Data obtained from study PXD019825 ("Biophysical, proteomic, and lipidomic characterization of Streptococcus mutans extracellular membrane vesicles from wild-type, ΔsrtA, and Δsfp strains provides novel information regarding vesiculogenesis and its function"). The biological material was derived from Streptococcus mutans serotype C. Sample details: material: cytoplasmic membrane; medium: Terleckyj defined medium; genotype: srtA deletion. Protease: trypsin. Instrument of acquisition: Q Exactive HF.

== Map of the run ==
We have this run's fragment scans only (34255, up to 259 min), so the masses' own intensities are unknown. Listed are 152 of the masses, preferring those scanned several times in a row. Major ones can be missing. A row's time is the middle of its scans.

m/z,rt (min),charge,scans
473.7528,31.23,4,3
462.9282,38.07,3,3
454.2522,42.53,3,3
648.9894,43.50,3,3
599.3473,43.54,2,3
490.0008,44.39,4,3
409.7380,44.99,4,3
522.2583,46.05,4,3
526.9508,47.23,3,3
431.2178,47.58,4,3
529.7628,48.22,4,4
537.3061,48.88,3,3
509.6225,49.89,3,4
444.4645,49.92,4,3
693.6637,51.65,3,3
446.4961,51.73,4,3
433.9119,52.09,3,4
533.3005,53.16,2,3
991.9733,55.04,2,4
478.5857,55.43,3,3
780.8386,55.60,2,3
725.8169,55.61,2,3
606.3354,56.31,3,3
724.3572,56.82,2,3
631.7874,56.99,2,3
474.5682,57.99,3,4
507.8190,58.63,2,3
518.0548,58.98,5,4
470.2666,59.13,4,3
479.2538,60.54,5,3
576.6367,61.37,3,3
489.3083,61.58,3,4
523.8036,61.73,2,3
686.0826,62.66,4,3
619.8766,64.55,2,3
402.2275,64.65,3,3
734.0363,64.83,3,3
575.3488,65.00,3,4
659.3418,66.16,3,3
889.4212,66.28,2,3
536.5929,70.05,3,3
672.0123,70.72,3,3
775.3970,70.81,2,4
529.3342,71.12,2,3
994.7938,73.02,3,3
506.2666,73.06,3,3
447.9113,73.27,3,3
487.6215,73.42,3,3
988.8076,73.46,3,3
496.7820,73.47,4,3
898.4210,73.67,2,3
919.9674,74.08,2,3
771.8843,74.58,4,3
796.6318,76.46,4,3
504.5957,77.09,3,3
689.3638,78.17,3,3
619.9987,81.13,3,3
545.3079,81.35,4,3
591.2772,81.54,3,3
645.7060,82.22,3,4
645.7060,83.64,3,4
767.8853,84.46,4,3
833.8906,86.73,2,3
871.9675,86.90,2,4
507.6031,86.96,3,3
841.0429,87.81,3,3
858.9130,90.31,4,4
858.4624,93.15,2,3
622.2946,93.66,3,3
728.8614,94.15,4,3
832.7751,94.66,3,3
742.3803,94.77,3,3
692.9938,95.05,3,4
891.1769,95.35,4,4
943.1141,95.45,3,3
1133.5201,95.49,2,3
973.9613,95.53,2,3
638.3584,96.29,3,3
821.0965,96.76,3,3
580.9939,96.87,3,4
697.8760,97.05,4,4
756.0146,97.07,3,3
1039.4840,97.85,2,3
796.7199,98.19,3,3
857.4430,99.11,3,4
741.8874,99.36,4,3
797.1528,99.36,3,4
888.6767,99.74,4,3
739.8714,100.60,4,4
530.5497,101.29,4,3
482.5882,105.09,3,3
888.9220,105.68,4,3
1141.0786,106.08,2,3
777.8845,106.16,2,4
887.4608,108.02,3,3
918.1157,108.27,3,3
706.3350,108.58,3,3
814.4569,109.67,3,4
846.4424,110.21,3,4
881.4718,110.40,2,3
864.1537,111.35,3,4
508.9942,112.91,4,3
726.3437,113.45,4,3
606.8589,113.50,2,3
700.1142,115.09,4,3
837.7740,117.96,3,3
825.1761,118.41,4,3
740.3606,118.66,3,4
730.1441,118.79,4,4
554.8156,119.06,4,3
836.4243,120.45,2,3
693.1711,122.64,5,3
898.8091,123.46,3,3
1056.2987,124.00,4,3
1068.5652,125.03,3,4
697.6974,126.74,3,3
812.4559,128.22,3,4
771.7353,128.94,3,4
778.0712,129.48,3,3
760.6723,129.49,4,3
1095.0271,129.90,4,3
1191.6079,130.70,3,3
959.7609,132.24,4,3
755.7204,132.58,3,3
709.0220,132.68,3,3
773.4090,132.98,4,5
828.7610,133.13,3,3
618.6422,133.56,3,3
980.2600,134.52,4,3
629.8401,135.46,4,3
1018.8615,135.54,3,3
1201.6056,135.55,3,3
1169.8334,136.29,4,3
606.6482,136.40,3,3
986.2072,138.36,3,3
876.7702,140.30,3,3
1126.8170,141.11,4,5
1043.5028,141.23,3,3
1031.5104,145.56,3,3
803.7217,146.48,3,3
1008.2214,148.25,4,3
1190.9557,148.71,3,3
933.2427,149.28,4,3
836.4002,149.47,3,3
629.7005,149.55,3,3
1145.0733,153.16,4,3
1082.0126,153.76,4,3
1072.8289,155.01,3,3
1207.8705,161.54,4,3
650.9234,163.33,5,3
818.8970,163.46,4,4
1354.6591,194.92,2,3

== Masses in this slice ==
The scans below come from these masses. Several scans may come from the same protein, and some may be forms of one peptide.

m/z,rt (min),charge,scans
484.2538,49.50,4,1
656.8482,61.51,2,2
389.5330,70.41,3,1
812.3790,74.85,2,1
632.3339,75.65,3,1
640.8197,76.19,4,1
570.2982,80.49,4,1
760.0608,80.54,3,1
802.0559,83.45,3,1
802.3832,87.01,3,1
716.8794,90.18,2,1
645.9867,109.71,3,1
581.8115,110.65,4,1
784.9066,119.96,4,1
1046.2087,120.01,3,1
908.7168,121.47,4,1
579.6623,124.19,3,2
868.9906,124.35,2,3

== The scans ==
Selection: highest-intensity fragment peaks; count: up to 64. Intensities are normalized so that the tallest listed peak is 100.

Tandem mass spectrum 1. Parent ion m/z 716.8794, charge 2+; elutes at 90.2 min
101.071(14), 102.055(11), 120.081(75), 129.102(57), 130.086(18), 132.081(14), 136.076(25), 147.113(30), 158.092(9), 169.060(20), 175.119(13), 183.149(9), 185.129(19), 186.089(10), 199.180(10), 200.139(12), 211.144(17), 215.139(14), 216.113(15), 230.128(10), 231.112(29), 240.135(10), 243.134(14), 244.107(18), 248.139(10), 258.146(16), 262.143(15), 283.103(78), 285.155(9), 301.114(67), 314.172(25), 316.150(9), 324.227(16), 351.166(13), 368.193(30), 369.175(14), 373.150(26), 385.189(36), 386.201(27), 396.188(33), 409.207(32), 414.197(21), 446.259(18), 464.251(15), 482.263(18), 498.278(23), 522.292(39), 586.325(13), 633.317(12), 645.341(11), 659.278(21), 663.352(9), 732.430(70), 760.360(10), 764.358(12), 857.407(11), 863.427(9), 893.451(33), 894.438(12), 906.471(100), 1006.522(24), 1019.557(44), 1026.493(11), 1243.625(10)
Labelled peaks: {"y1": 147.113, "y2": 262.143, "y3": 409.207, "y4": 522.292, "y6": 732.430, "y7": 906.471, "y8": 1019.557, "b3": 301.114, "b4": 414.197, "y1-H2O": 129.102, "y1-NH3": 130.086, "b2-H2O": 169.060, "b3-H2O": 283.103, "b4-H2O": 396.188, "b8-H2O": 893.451, "b8-NH3": 894.438, "a1": 102.055, "a4": 386.201, "int PI-CO": 183.149, "int PI": 211.144, "int GNL": 285.155, "int PIL": 324.227, "int IC[Propionamide]P": 385.189, "int PILFD": 586.325, "imm(F)": 120.081}
Proposed peptides:
#1 EGNLIC[Propionamide]PILFDK [highly likely, 90%]
From: NADP-dependent glyceraldehyde-3-phosphate dehydrogenase (gapN, Q59931)

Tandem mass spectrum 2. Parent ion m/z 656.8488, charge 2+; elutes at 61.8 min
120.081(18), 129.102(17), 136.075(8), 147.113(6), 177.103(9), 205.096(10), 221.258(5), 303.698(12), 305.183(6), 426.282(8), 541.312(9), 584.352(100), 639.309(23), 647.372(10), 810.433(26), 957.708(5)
Labelled peaks: {"y1": 147.113, "y3": 305.183, "y7": 647.372, "y8": 810.433, "b2": 205.096, "y1-H2O": 129.102, "a2": 177.103, "imm(F)": 120.081, "imm(Y)": 136.075}
Proposed peptides:
#1 GFANIYVSGVGTK [highly likely, 90%]
From: Xaa-Pro dipeptidyl-peptidase (pepX, Q8DVS2)

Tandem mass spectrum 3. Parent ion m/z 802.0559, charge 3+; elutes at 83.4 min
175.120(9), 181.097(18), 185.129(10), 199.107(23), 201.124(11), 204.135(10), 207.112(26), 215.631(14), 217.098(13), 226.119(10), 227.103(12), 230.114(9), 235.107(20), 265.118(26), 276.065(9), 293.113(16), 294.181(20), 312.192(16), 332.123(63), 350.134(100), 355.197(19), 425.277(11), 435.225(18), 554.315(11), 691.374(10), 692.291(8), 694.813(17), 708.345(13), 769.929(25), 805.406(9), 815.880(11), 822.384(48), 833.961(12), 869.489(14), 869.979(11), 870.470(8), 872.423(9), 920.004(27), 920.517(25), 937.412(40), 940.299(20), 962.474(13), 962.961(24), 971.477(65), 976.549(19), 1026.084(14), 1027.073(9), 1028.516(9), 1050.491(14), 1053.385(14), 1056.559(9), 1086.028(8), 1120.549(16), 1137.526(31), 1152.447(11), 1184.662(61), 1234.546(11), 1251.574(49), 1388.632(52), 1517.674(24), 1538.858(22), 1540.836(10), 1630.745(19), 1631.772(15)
Labelled peaks: {"y1": 175.120, "y6": 708.345, "y7": 822.384, "y8": 937.412, "y9": 1050.491, "y10": 1137.526, "y11": 1251.574, "y12": 1388.632, "y12^2+": 694.813, "y13": 1517.674, "y14": 1630.745, "y14^2+": 815.880, "y15^2+": 872.423, "y17^2+": 971.477, "b2": 235.107, "b3": 350.134, "y11-NH3": 1234.546, "y17-H2O^2+": 962.474, "y17-NH3^2+": 962.961, "b2-H2O": 217.098, "b3-H2O": 332.123, "a2": 207.112, "int PT-H2O": 181.097, "int PT": 199.107, "int SI": 201.124, "int LPT-H2O": 294.181, "int LPT": 312.192, "int LPTI": 425.277, "int PTILE": 554.315, "int PTILEH": 691.374}
Proposed peptides:
#1 FSDLPTILEHNSIDNGQNFSR [almost certain, 99%]
From: Xaa-Pro dipeptidyl-peptidase (pepX, Q8DVS2)

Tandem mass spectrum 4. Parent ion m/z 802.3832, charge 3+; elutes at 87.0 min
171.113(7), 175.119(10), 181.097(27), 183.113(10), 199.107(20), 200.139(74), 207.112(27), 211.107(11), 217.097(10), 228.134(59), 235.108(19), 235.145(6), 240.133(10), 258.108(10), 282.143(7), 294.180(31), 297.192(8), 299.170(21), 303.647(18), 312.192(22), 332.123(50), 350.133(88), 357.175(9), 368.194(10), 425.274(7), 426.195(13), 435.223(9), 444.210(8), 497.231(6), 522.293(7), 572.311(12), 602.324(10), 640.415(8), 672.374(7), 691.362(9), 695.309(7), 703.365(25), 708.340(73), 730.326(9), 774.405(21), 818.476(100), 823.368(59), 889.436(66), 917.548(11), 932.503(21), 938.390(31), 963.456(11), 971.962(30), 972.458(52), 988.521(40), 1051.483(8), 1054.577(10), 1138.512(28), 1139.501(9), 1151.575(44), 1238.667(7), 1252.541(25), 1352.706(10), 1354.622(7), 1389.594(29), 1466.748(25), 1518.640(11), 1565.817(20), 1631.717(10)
Against scan 3, the neutral mass is about 0.98 Da heavier. The peaks in common include that scan's b2, b3, y1 and y6. Moved by the same mass: scan 3's y7 to 823.368, y8 to 938.390, y9 to 1051.483, y10 to 1138.512, y11 to 1252.541.
Labelled peaks: {"y1": 175.119, "y6": 708.340, "y7": 823.368, "y8": 938.390, "y9": 1051.483, "y10": 1138.512, "y11": 1252.541, "y12": 1389.594, "y12^2+": 695.309, "y13": 1518.640, "y14": 1631.717, "y17^2+": 971.962, "b2": 235.108, "b3": 350.133, "b7": 774.405, "y17-NH3^2+": 963.456, "b2-H2O": 217.097, "b3-H2O": 332.123, "a2": 207.112, "int LPT-H2O": 294.180, "int LPT": 312.192, "int LPTI": 425.274, "y17^2+ M+1": 972.458}
Proposed peptides:
#1 FSDLPTILEHNSIDN[Deamidated]GQNFSR [almost certain, 99%]
From: Xaa-Pro dipeptidyl-peptidase (pepX, Q8DVS2)

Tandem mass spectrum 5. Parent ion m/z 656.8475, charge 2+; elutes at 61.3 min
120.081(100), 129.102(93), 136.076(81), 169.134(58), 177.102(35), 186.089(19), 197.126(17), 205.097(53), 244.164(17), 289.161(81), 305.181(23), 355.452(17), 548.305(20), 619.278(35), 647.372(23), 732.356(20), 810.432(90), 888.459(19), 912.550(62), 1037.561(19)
Same precursor as scan 2. The peaks in common include that scan's b2, y3, y7 and y8.
Labelled peaks: {"y3": 305.181, "y6": 548.305, "y7": 647.372, "y8": 810.432, "y10": 1037.561, "b2": 205.097, "y1-H2O": 129.102, "a2": 177.102, "int AN": 186.089, "imm(F)": 120.081, "imm(Y)": 136.076}
Proposed peptides:
#1 GFANIYVSGVGTK [almost certain, 99%]
From: Xaa-Pro dipeptidyl-peptidase (pepX, Q8DVS2)

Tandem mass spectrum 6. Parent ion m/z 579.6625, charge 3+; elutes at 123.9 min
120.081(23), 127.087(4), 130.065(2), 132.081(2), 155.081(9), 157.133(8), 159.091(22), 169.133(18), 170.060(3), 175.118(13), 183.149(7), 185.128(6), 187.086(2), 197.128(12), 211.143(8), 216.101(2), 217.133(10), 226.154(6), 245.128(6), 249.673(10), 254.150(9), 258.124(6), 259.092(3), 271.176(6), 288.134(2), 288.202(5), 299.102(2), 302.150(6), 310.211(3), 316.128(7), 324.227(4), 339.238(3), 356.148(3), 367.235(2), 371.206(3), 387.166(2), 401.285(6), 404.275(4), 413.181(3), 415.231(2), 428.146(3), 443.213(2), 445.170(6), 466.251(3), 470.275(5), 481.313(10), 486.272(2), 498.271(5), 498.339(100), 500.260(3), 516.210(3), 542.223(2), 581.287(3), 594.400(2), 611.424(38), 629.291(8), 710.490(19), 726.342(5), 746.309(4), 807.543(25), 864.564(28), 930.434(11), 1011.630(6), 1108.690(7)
Labelled peaks: {"y1": 175.118, "y2": 288.202, "y3": 401.285, "y4": 498.339, "y4^2+": 249.673, "y5": 611.424, "y6": 710.490, "y7": 807.543, "y7^2+": 404.275, "y8": 864.564, "y9": 1011.630, "y10": 1108.690, "b2": 185.128, "b3": 371.206, "b5": 629.291, "b6": 726.342, "b8": 930.434, "y2-NH3": 271.176, "y4-NH3": 481.313, "y5-NH3": 594.400, "a2": 157.133, "int GP-CO": 127.087, "int GP": 155.081, "int PV-CO": 169.133, "int LP-CO": 183.149, "int PV": 197.128, "int LP": 211.143, "int PF-CO": 217.133, "int PF": 245.128, "int GPV": 254.150, "int AW": 258.124, "int EE": 259.092, "int WE-CO": 288.134, "int PFG": 302.150, "int PVL": 310.211, "int WE": 316.128, "int LPI": 324.227, "int GPVL": 367.235, "int AWE": 387.166, "int WEE": 445.170, "int PFGPV": 498.271, "int AWEE": 516.210, "int WEEP": 542.223, "imm(F)": 120.081, "imm(W)": 159.091}
Proposed peptides:
#1 LAWEEPFGPVLPIIR [almost certain, 99%]
From: NADP-dependent glyceraldehyde-3-phosphate dehydrogenase (gapN, Q59931)

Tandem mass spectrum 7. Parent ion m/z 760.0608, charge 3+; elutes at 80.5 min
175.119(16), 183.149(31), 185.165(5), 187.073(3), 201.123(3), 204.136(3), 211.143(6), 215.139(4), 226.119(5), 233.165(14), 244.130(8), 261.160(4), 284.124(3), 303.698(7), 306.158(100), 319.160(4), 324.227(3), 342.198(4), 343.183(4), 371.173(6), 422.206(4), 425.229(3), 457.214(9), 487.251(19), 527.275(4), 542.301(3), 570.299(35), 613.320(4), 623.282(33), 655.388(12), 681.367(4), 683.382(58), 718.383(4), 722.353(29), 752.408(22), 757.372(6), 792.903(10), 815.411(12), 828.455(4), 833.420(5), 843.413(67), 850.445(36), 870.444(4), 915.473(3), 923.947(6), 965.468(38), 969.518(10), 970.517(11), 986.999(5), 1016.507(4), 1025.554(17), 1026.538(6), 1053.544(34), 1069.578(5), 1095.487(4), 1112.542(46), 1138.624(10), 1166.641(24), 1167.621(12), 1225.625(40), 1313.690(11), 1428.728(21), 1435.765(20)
Labelled peaks: {"y1": 175.119, "y2": 306.158, "y5": 623.282, "y6": 722.353, "y7": 850.445, "y8": 965.468, "y9": 1112.542, "y10": 1225.625, "y10^2+": 613.320, "y12": 1435.765, "y12^2+": 718.383, "b4": 457.214, "b5": 570.299, "b6": 683.382, "b6^2+": 342.198, "b7": 843.413, "b7^2+": 422.206, "b9": 1053.544, "b9^2+": 527.275, "b10": 1166.641, "b11": 1313.690, "b12": 1428.728, "b14^2+": 828.455, "b17^2+": 986.999, "y7-NH3": 833.420, "a5": 542.301, "a6": 655.388, "a9": 1025.554, "int PI-CO": 183.149, "int EG": 187.073, "int VT": 201.123, "int PI": 211.143, "int LF-CO": 233.165, "int DK": 244.130, "int LF": 261.160, "int PIL": 324.227, "int IC[Carbamidomethyl]P": 371.173}
Proposed peptides:
#1 REGNLIC[Carbamidomethyl]PILFDKVTTDMR [almost certain, 99%]
From: NADP-dependent glyceraldehyde-3-phosphate dehydrogenase (gapN, Q59931)

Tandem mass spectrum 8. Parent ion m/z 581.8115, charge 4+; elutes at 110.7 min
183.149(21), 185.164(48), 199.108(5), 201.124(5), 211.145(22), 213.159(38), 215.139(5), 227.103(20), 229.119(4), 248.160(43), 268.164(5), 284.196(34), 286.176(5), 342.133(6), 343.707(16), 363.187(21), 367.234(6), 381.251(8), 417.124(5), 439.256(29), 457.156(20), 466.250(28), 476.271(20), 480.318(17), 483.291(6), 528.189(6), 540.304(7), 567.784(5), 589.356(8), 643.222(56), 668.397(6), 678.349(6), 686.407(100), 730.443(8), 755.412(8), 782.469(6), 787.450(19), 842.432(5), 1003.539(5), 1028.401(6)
Labelled peaks: {"y2": 248.160, "y3": 363.187, "y4": 476.271, "y5": 589.356, "y6": 686.407, "y6^2+": 343.707, "y7": 787.450, "b2": 213.159, "b3": 284.196, "b8": 782.469, "y5-H2O^2+": 286.176, "y6-H2O": 668.397, "b5-H2O": 480.318, "a2": 185.164, "int PL-CO": 183.149, "int TP": 199.108, "int DI-CO": 201.124, "int PL": 211.145, "int LT": 215.139, "int PE": 227.103, "int DI": 229.119, "int DDAD": 417.124, "int PLID": 439.256, "int PEDD": 457.156, "int PEDDA": 528.189, "int PLIDT": 540.304, "int PEDDAD": 643.222}
Proposed peptides:
#1 VLALTIGNPEDDADITPLIDTK [highly likely, 90%]
From: NADP-dependent glyceraldehyde-3-phosphate dehydrogenase (gapN, Q59931)

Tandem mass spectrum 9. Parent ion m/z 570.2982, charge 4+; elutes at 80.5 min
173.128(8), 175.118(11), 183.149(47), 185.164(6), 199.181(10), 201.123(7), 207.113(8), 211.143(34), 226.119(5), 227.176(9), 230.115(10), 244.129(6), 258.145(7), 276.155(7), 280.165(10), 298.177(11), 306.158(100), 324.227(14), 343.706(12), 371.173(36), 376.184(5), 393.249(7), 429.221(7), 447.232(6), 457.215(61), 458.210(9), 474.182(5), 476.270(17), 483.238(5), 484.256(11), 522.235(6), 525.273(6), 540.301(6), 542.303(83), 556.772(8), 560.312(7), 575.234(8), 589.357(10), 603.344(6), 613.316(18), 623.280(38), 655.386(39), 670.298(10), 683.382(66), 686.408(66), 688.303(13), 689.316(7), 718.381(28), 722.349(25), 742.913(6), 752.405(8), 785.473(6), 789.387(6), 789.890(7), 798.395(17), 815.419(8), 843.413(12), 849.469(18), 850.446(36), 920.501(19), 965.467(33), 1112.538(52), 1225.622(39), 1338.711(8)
The same neutral mass as scan 7, in a different charge state and at about the same time. Shared peaks include that scan's y5, y6, y7, y8, y9, y10, y10^2+ and y12^2+.
Labelled peaks: {"y1": 175.118, "y2": 306.158, "y4": 522.235, "y5": 623.280, "y6": 722.349, "y7": 850.446, "y8": 965.467, "y8^2+": 483.238, "y9": 1112.538, "y9^2+": 556.772, "y10": 1225.622, "y10^2+": 613.316, "y11": 1338.711, "y12^2+": 718.381, "y13^2+": 798.395, "b4": 457.215, "b6": 683.382, "b7": 843.413, "y13-H2O^2+": 789.387, "y13-NH3^2+": 789.890, "a4": 429.221, "a6": 655.386, "a7": 815.419, "int VT-CO": 173.128, "int PI-CO": 183.149, "int LI-CO": 199.181, "int VT": 201.123, "int PI": 211.143, "int LI": 227.176, "int DK": 244.129, "int PIL": 324.227, "int IC[Carbamidomethyl]P": 371.173, "int LFD": 376.184, "int LIC[Carbamidomethyl]P": 484.256}
Proposed peptides:
#1 REGNLIC[Carbamidomethyl]PILFDKVTTDMR [almost certain, 99%]
From: NADP-dependent glyceraldehyde-3-phosphate dehydrogenase (gapN, Q59931)

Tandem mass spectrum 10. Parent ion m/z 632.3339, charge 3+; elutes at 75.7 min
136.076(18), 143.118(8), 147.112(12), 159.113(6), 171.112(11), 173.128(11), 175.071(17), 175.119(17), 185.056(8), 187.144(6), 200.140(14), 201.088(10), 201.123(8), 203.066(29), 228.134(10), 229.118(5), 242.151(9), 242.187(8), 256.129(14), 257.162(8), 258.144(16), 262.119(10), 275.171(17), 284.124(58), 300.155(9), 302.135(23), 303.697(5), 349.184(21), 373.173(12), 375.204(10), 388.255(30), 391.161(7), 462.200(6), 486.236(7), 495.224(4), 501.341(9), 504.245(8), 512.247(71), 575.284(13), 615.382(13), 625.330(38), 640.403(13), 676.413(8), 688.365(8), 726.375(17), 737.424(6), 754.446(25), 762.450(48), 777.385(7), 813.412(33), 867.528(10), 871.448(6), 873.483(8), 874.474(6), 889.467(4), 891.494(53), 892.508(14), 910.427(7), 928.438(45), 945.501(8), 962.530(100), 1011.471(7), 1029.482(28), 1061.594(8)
Labelled peaks: {"y1": 147.112, "y2": 275.171, "b2": 175.071, "b5": 504.245, "b9": 874.474, "b10": 945.501, "y2-H2O": 257.162, "y2-NH3": 258.144, "b5-H2O": 486.236, "imm(Y)": 136.076}
Proposed peptides:
#1 SSSNKGLLSAQVLDYGQK [highly likely, 90%]
From: Xaa-Pro dipeptidyl-peptidase (pepX, Q8DVS2)
Likely also present: LKLDAVNLTDSTLYSSR (3+, m/z 632.68): y1 175.119, b2 242.187, y3 349.184, y4 512.247, y5 625.330, b6 640.403, y6 726.375, b7 754.446, y7 813.412, b8 867.528, y8 928.438, y9 1029.482

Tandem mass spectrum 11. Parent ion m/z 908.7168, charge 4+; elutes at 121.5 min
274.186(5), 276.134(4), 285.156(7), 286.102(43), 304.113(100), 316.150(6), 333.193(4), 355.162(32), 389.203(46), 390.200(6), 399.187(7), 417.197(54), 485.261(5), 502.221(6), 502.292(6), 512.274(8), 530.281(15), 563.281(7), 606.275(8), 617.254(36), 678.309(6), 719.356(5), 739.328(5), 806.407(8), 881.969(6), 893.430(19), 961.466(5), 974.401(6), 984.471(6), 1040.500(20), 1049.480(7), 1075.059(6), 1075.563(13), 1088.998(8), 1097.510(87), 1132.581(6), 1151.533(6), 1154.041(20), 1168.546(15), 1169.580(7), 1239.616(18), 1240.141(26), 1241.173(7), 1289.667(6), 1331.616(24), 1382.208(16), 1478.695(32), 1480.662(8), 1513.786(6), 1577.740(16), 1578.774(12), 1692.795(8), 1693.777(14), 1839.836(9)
Labelled peaks: none
Proposed peptides: not identified
Some peaks fit a peptide that may have been co-isolated: TSDILPEQFDVFYQFSKDETWK (3+, m/z 908.43): b3 304.113, y2 333.193, b4 417.197, b5 530.281, y4 563.281, y5 678.309, y6 806.407, y8 1040.500, y11 1478.695, y13 1692.795

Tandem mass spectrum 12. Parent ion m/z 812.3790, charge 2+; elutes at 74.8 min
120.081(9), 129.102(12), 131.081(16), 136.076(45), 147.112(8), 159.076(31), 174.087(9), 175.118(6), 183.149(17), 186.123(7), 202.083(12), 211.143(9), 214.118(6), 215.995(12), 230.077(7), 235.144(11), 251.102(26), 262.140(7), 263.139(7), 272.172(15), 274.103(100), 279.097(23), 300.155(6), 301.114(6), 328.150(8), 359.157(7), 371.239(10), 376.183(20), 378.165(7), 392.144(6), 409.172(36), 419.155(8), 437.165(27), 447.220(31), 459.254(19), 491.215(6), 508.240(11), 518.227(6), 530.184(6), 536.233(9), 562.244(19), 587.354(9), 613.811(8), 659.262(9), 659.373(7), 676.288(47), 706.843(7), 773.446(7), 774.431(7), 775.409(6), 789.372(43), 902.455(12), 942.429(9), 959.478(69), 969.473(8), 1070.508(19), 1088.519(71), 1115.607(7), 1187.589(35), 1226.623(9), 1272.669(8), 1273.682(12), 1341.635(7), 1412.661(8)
Labelled peaks: {"y1": 147.112, "y2": 262.140, "y3": 376.183, "y4": 447.220, "y5": 562.244, "y6": 676.288, "y7": 789.372, "y8": 902.455, "y9": 959.478, "y10": 1088.519, "y11": 1187.589, "b2": 159.076, "b3": 274.103, "b4": 437.165, "b5": 536.233, "y1-H2O": 129.102, "y3-NH3": 359.157, "y6-NH3": 659.262, "y10-H2O": 1070.508, "b4-H2O": 419.155, "b5-H2O": 518.227, "a2": 131.081, "a4": 409.172, "a5": 508.240, "int ND-CO": 202.083, "int ND": 230.077, "int YV-CO": 235.144, "int DY-CO": 251.102, "int YV": 263.139, "int DY": 279.097, "int EGL": 300.155, "int NDA": 301.114, "int DYV": 378.165, "imm(Y)": 136.076}
Proposed peptides:
#1 SADYVEGLINDANDK [almost certain, 99%]
From: NADP-dependent glyceraldehyde-3-phosphate dehydrogenase (gapN, Q59931)

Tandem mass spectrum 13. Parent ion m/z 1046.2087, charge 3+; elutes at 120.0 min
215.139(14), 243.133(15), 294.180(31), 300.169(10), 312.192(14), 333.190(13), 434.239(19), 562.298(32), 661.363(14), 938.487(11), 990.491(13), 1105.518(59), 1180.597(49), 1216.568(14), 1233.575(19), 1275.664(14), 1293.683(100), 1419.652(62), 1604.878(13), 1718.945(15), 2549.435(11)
Labelled peaks: {"y2": 333.190, "y3": 434.239, "y4": 562.298, "y5": 661.363, "y8": 990.491, "y9": 1105.518, "y10": 1233.575, "y11": 1419.652, "b2": 243.133, "b10": 1180.597, "b11": 1293.683, "b14": 1604.878, "y10-NH3": 1216.568, "b11-H2O": 1275.664, "a2": 215.139, "int LPT-H2O": 294.180, "int IW": 300.169, "int LPT": 312.192}
Proposed peptides:
#1 ELLGLQNHFQLPTIIWQDNSQVQTWK [highly likely, 90%]
From: Xaa-Pro dipeptidyl-peptidase (pepX, Q8DVS2)

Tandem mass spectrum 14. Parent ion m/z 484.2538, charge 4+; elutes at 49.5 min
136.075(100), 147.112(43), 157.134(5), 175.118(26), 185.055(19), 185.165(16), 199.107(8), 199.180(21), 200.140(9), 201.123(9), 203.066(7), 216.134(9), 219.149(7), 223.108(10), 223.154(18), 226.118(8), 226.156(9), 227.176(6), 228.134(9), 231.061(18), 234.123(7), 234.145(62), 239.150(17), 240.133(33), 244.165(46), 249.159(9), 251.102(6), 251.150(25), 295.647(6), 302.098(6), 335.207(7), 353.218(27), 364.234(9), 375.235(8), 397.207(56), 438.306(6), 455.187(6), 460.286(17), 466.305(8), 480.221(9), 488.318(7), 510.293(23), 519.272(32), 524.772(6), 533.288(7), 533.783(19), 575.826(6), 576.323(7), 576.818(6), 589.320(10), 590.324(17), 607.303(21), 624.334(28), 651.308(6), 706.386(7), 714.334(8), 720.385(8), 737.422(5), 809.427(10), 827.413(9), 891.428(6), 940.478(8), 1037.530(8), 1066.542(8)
Labelled peaks: {"y1": 147.112, "y2": 244.165, "y5": 607.303, "y7": 891.428, "b2": 227.176, "b3": 364.234, "b6": 706.386, "y2-H2O": 226.156, "y5-NH3^2+": 295.647, "a2": 199.180, "int HIND": 480.221, "imm(Y)": 136.075}
Proposed peptides:
#1 ILHINDLHSHFEAYPK [highly likely, 90%]
From: Metallophosphoesterase (IGS65_005325, A0AAX1K0Q8)

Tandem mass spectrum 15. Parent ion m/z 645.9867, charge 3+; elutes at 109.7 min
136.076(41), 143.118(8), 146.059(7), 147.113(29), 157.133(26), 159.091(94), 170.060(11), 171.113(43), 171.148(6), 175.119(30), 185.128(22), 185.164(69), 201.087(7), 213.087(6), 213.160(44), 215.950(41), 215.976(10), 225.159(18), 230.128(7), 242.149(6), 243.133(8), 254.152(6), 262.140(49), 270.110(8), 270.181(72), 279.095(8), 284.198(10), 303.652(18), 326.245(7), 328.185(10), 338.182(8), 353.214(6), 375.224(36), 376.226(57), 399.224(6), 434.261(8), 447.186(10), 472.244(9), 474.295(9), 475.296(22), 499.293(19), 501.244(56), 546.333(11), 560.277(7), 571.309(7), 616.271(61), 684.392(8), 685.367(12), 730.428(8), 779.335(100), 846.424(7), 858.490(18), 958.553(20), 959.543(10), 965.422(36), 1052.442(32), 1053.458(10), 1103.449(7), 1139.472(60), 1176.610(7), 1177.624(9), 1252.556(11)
Labelled peaks: {"y1": 175.119, "y2": 338.182, "y3": 501.244, "y4": 616.271, "y5": 779.335, "y6": 965.422, "y7": 1052.442, "y8": 1139.472, "y9": 1252.556, "b2": 213.160, "b3": 326.245, "b7": 684.392, "a2": 185.164, "int IA-CO": 157.133, "int IA": 185.128, "int AE": 201.087, "int YD": 279.095, "imm(Y)": 136.076, "imm(W)": 159.091}
Proposed peptides:
#1 VIIAESAISSWYDYYR [almost certain, 99%]
From: Xaa-Pro dipeptidyl-peptidase (pepX, Q8DVS2)

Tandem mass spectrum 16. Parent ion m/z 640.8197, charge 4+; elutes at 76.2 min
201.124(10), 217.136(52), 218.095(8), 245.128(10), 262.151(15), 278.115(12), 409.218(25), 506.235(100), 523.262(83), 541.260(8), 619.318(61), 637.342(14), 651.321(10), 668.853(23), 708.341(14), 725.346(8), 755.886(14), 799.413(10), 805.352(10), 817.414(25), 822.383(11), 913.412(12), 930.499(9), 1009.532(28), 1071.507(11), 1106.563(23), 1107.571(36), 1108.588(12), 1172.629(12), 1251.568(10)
Relative to scan 3, the neutral mass is about 156.10 Da heavier. Shared peaks include scan 3's y6, y7 and y11. Shifted by that mass: scan 3's b3 to 506.235 (b4 here).
Labelled peaks: {"y2": 262.151, "y3": 409.218, "y4": 523.262, "y5": 651.321, "y6": 708.341, "y7": 822.383, "y11": 1251.568, "b4": 506.235, "b5": 619.318, "b7": 817.414, "b8": 930.499, "b10": 1172.629, "b13^2+": 755.886, "y7-NH3": 805.352, "b7-H2O": 799.413, "int SI": 201.124}
Proposed peptides:
#1 RFSDLPTILEHNSIDNGQNFSR [almost certain, 99%]
From: Xaa-Pro dipeptidyl-peptidase (pepX, Q8DVS2)

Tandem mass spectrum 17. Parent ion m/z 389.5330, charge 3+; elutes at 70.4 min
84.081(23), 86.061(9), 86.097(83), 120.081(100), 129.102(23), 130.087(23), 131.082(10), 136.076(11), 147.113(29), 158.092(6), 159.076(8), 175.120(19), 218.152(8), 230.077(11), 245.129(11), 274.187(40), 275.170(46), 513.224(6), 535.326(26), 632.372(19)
Labelled peaks: {"y1": 147.113, "y2": 218.152, "y3": 275.170, "y5": 535.326, "y6": 632.372, "b2": 159.076, "y1-H2O": 129.102, "y1-NH3": 130.087, "a2": 131.082, "int DN": 230.077, "int FP": 245.129, "imm(K-NH3)": 84.081, "imm(L/I)": 86.097, "imm(F)": 120.081}
Proposed peptides:
#1 GTDNFPFLGAK [almost certain, 99%]
From: NADP-dependent glyceraldehyde-3-phosphate dehydrogenase (gapN, Q59931)

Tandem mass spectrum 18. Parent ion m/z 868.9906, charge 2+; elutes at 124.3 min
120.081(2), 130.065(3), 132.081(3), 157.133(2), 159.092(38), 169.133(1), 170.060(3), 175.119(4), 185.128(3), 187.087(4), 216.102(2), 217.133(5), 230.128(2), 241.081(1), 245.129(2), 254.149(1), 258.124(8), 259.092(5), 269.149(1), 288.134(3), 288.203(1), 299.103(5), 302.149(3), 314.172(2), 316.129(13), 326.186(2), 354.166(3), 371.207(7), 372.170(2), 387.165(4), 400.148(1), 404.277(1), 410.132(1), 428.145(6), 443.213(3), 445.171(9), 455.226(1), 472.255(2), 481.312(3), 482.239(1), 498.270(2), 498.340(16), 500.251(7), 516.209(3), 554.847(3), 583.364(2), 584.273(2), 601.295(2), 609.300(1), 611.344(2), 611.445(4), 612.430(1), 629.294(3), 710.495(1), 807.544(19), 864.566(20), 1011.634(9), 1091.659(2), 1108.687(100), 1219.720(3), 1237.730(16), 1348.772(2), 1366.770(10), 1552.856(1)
Same neutral mass as scan 6, at another charge and at about the same time. Shared peaks include scan 6's y2, y4, y6, y7, y7^2+, y8, y9 and y10.
Labelled peaks: {"y1": 175.119, "y2": 288.203, "y4": 498.340, "y6": 710.495, "y7": 807.544, "y7^2+": 404.277, "y8": 864.566, "y9": 1011.634, "y10": 1108.687, "y10^2+": 554.847, "y11": 1237.730, "y12": 1366.770, "y13": 1552.856, "b2": 185.128, "b3": 371.207, "b4": 500.251, "b5": 629.294, "y4-NH3": 481.312, "y10-NH3": 1091.659, "y11-H2O": 1219.720, "y12-H2O": 1348.772, "b4-H2O": 482.239, "a2": 157.133, "a4": 472.255, "a5": 601.295, "int PF-CO": 217.133, "int AW-CO": 230.128, "int EE-H2O": 241.081, "int PF": 245.129, "int GPV": 254.149, "int AW": 258.124, "int EE": 259.092, "int WE-CO": 288.134, "int PFG": 302.149, "int WE": 316.129, "int AWE": 387.165, "int WEE": 445.171, "int PFGPV": 498.270, "int AWEE": 516.209, "imm(F)": 120.081, "imm(W)": 159.092}
Proposed peptides:
#1 LAWEEPFGPVLPIIR [almost certain, 99%]
From: NADP-dependent glyceraldehyde-3-phosphate dehydrogenase (gapN, Q59931)

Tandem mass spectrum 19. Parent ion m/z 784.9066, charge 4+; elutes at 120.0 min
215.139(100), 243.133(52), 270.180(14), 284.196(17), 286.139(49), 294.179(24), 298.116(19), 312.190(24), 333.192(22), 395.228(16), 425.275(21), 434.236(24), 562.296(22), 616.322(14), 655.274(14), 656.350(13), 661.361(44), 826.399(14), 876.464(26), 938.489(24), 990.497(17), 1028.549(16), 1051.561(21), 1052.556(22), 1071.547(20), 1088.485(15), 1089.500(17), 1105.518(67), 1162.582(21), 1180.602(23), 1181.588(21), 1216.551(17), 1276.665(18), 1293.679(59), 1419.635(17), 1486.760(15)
Same neutral mass as scan 13, at another charge and at about the same time. The peaks in common include that scan's b10, b11, y2, y3, y4, y5, y8 and y9.
Labelled peaks: {"y2": 333.192, "y3": 434.236, "y4": 562.296, "y5": 661.361, "y7": 876.464, "y8": 990.497, "y9": 1105.518, "b2": 243.133, "b9": 1052.556, "b10": 1180.602, "b11": 1293.679, "y9-NH3": 1088.485, "y10-NH3": 1216.551, "b4-H2O": 395.228, "b10-H2O": 1162.582, "b11-NH3": 1276.665, "b25-H2O^2+": 1486.760, "a2": 215.139, "int LLG": 284.196, "int LPT-H2O": 294.179, "int LPT": 312.190, "int LPTI": 425.275}
Proposed peptides:
#1 ELLGLQNHFQLPTIIWQDNSQVQTWK [highly likely, 90%]
From: Xaa-Pro dipeptidyl-peptidase (pepX, Q8DVS2)

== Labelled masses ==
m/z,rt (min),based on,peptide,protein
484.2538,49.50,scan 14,ILHINDLHSHFEAYPK,Metallophosphoesterase (A0AAX1K0Q8)
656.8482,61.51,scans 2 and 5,GFANIYVSGVGTK,pepX
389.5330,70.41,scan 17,GTDNFPFLGAK,gapN
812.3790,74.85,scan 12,SADYVEGLINDANDK,gapN
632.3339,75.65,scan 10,SSSNKGLLSAQVLDYGQK,pepX
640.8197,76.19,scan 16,RFSDLPTILEHNSIDNGQNFSR,pepX
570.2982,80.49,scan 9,REGNLIC[Carbamidomethyl]PILFDKVTTDMR,gapN
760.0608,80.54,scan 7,REGNLIC[Carbamidomethyl]PILFDKVTTDMR,gapN
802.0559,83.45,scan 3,FSDLPTILEHNSIDNGQNFSR,pepX
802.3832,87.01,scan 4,FSDLPTILEHNSIDN[Deamidated]GQNFSR,pepX
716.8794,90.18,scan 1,EGNLIC[Propionamide]PILFDK,gapN
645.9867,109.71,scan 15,VIIAESAISSWYDYYR,pepX
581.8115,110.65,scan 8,VLALTIGNPEDDADITPLIDTK,gapN
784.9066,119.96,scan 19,ELLGLQNHFQLPTIIWQDNSQVQTWK,pepX
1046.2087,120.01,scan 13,ELLGLQNHFQLPTIIWQDNSQVQTWK,pepX
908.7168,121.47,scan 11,unknown,-
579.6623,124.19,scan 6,LAWEEPFGPVLPIIR,gapN
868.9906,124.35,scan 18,LAWEEPFGPVLPIIR,gapN

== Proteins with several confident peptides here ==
- Scans 1, 6, 7, 8, 9, 12, 17 and 18: 6 peptides of NADP-dependent glyceraldehyde-3-phosphate dehydrogenase (gapN, Q59931). These scans cover residues 308-344, 354-387 and 438-448 of its 475 residues.
- Scans 2, 3, 4, 5, 10, 13, 15, 16 and 19: 6 peptides of Xaa-Pro dipeptidyl-peptidase (pepX, Q8DVS2). These scans cover residues 282-294, 368-383, 521-546, 623-640 and 642-663 of its 758 residues.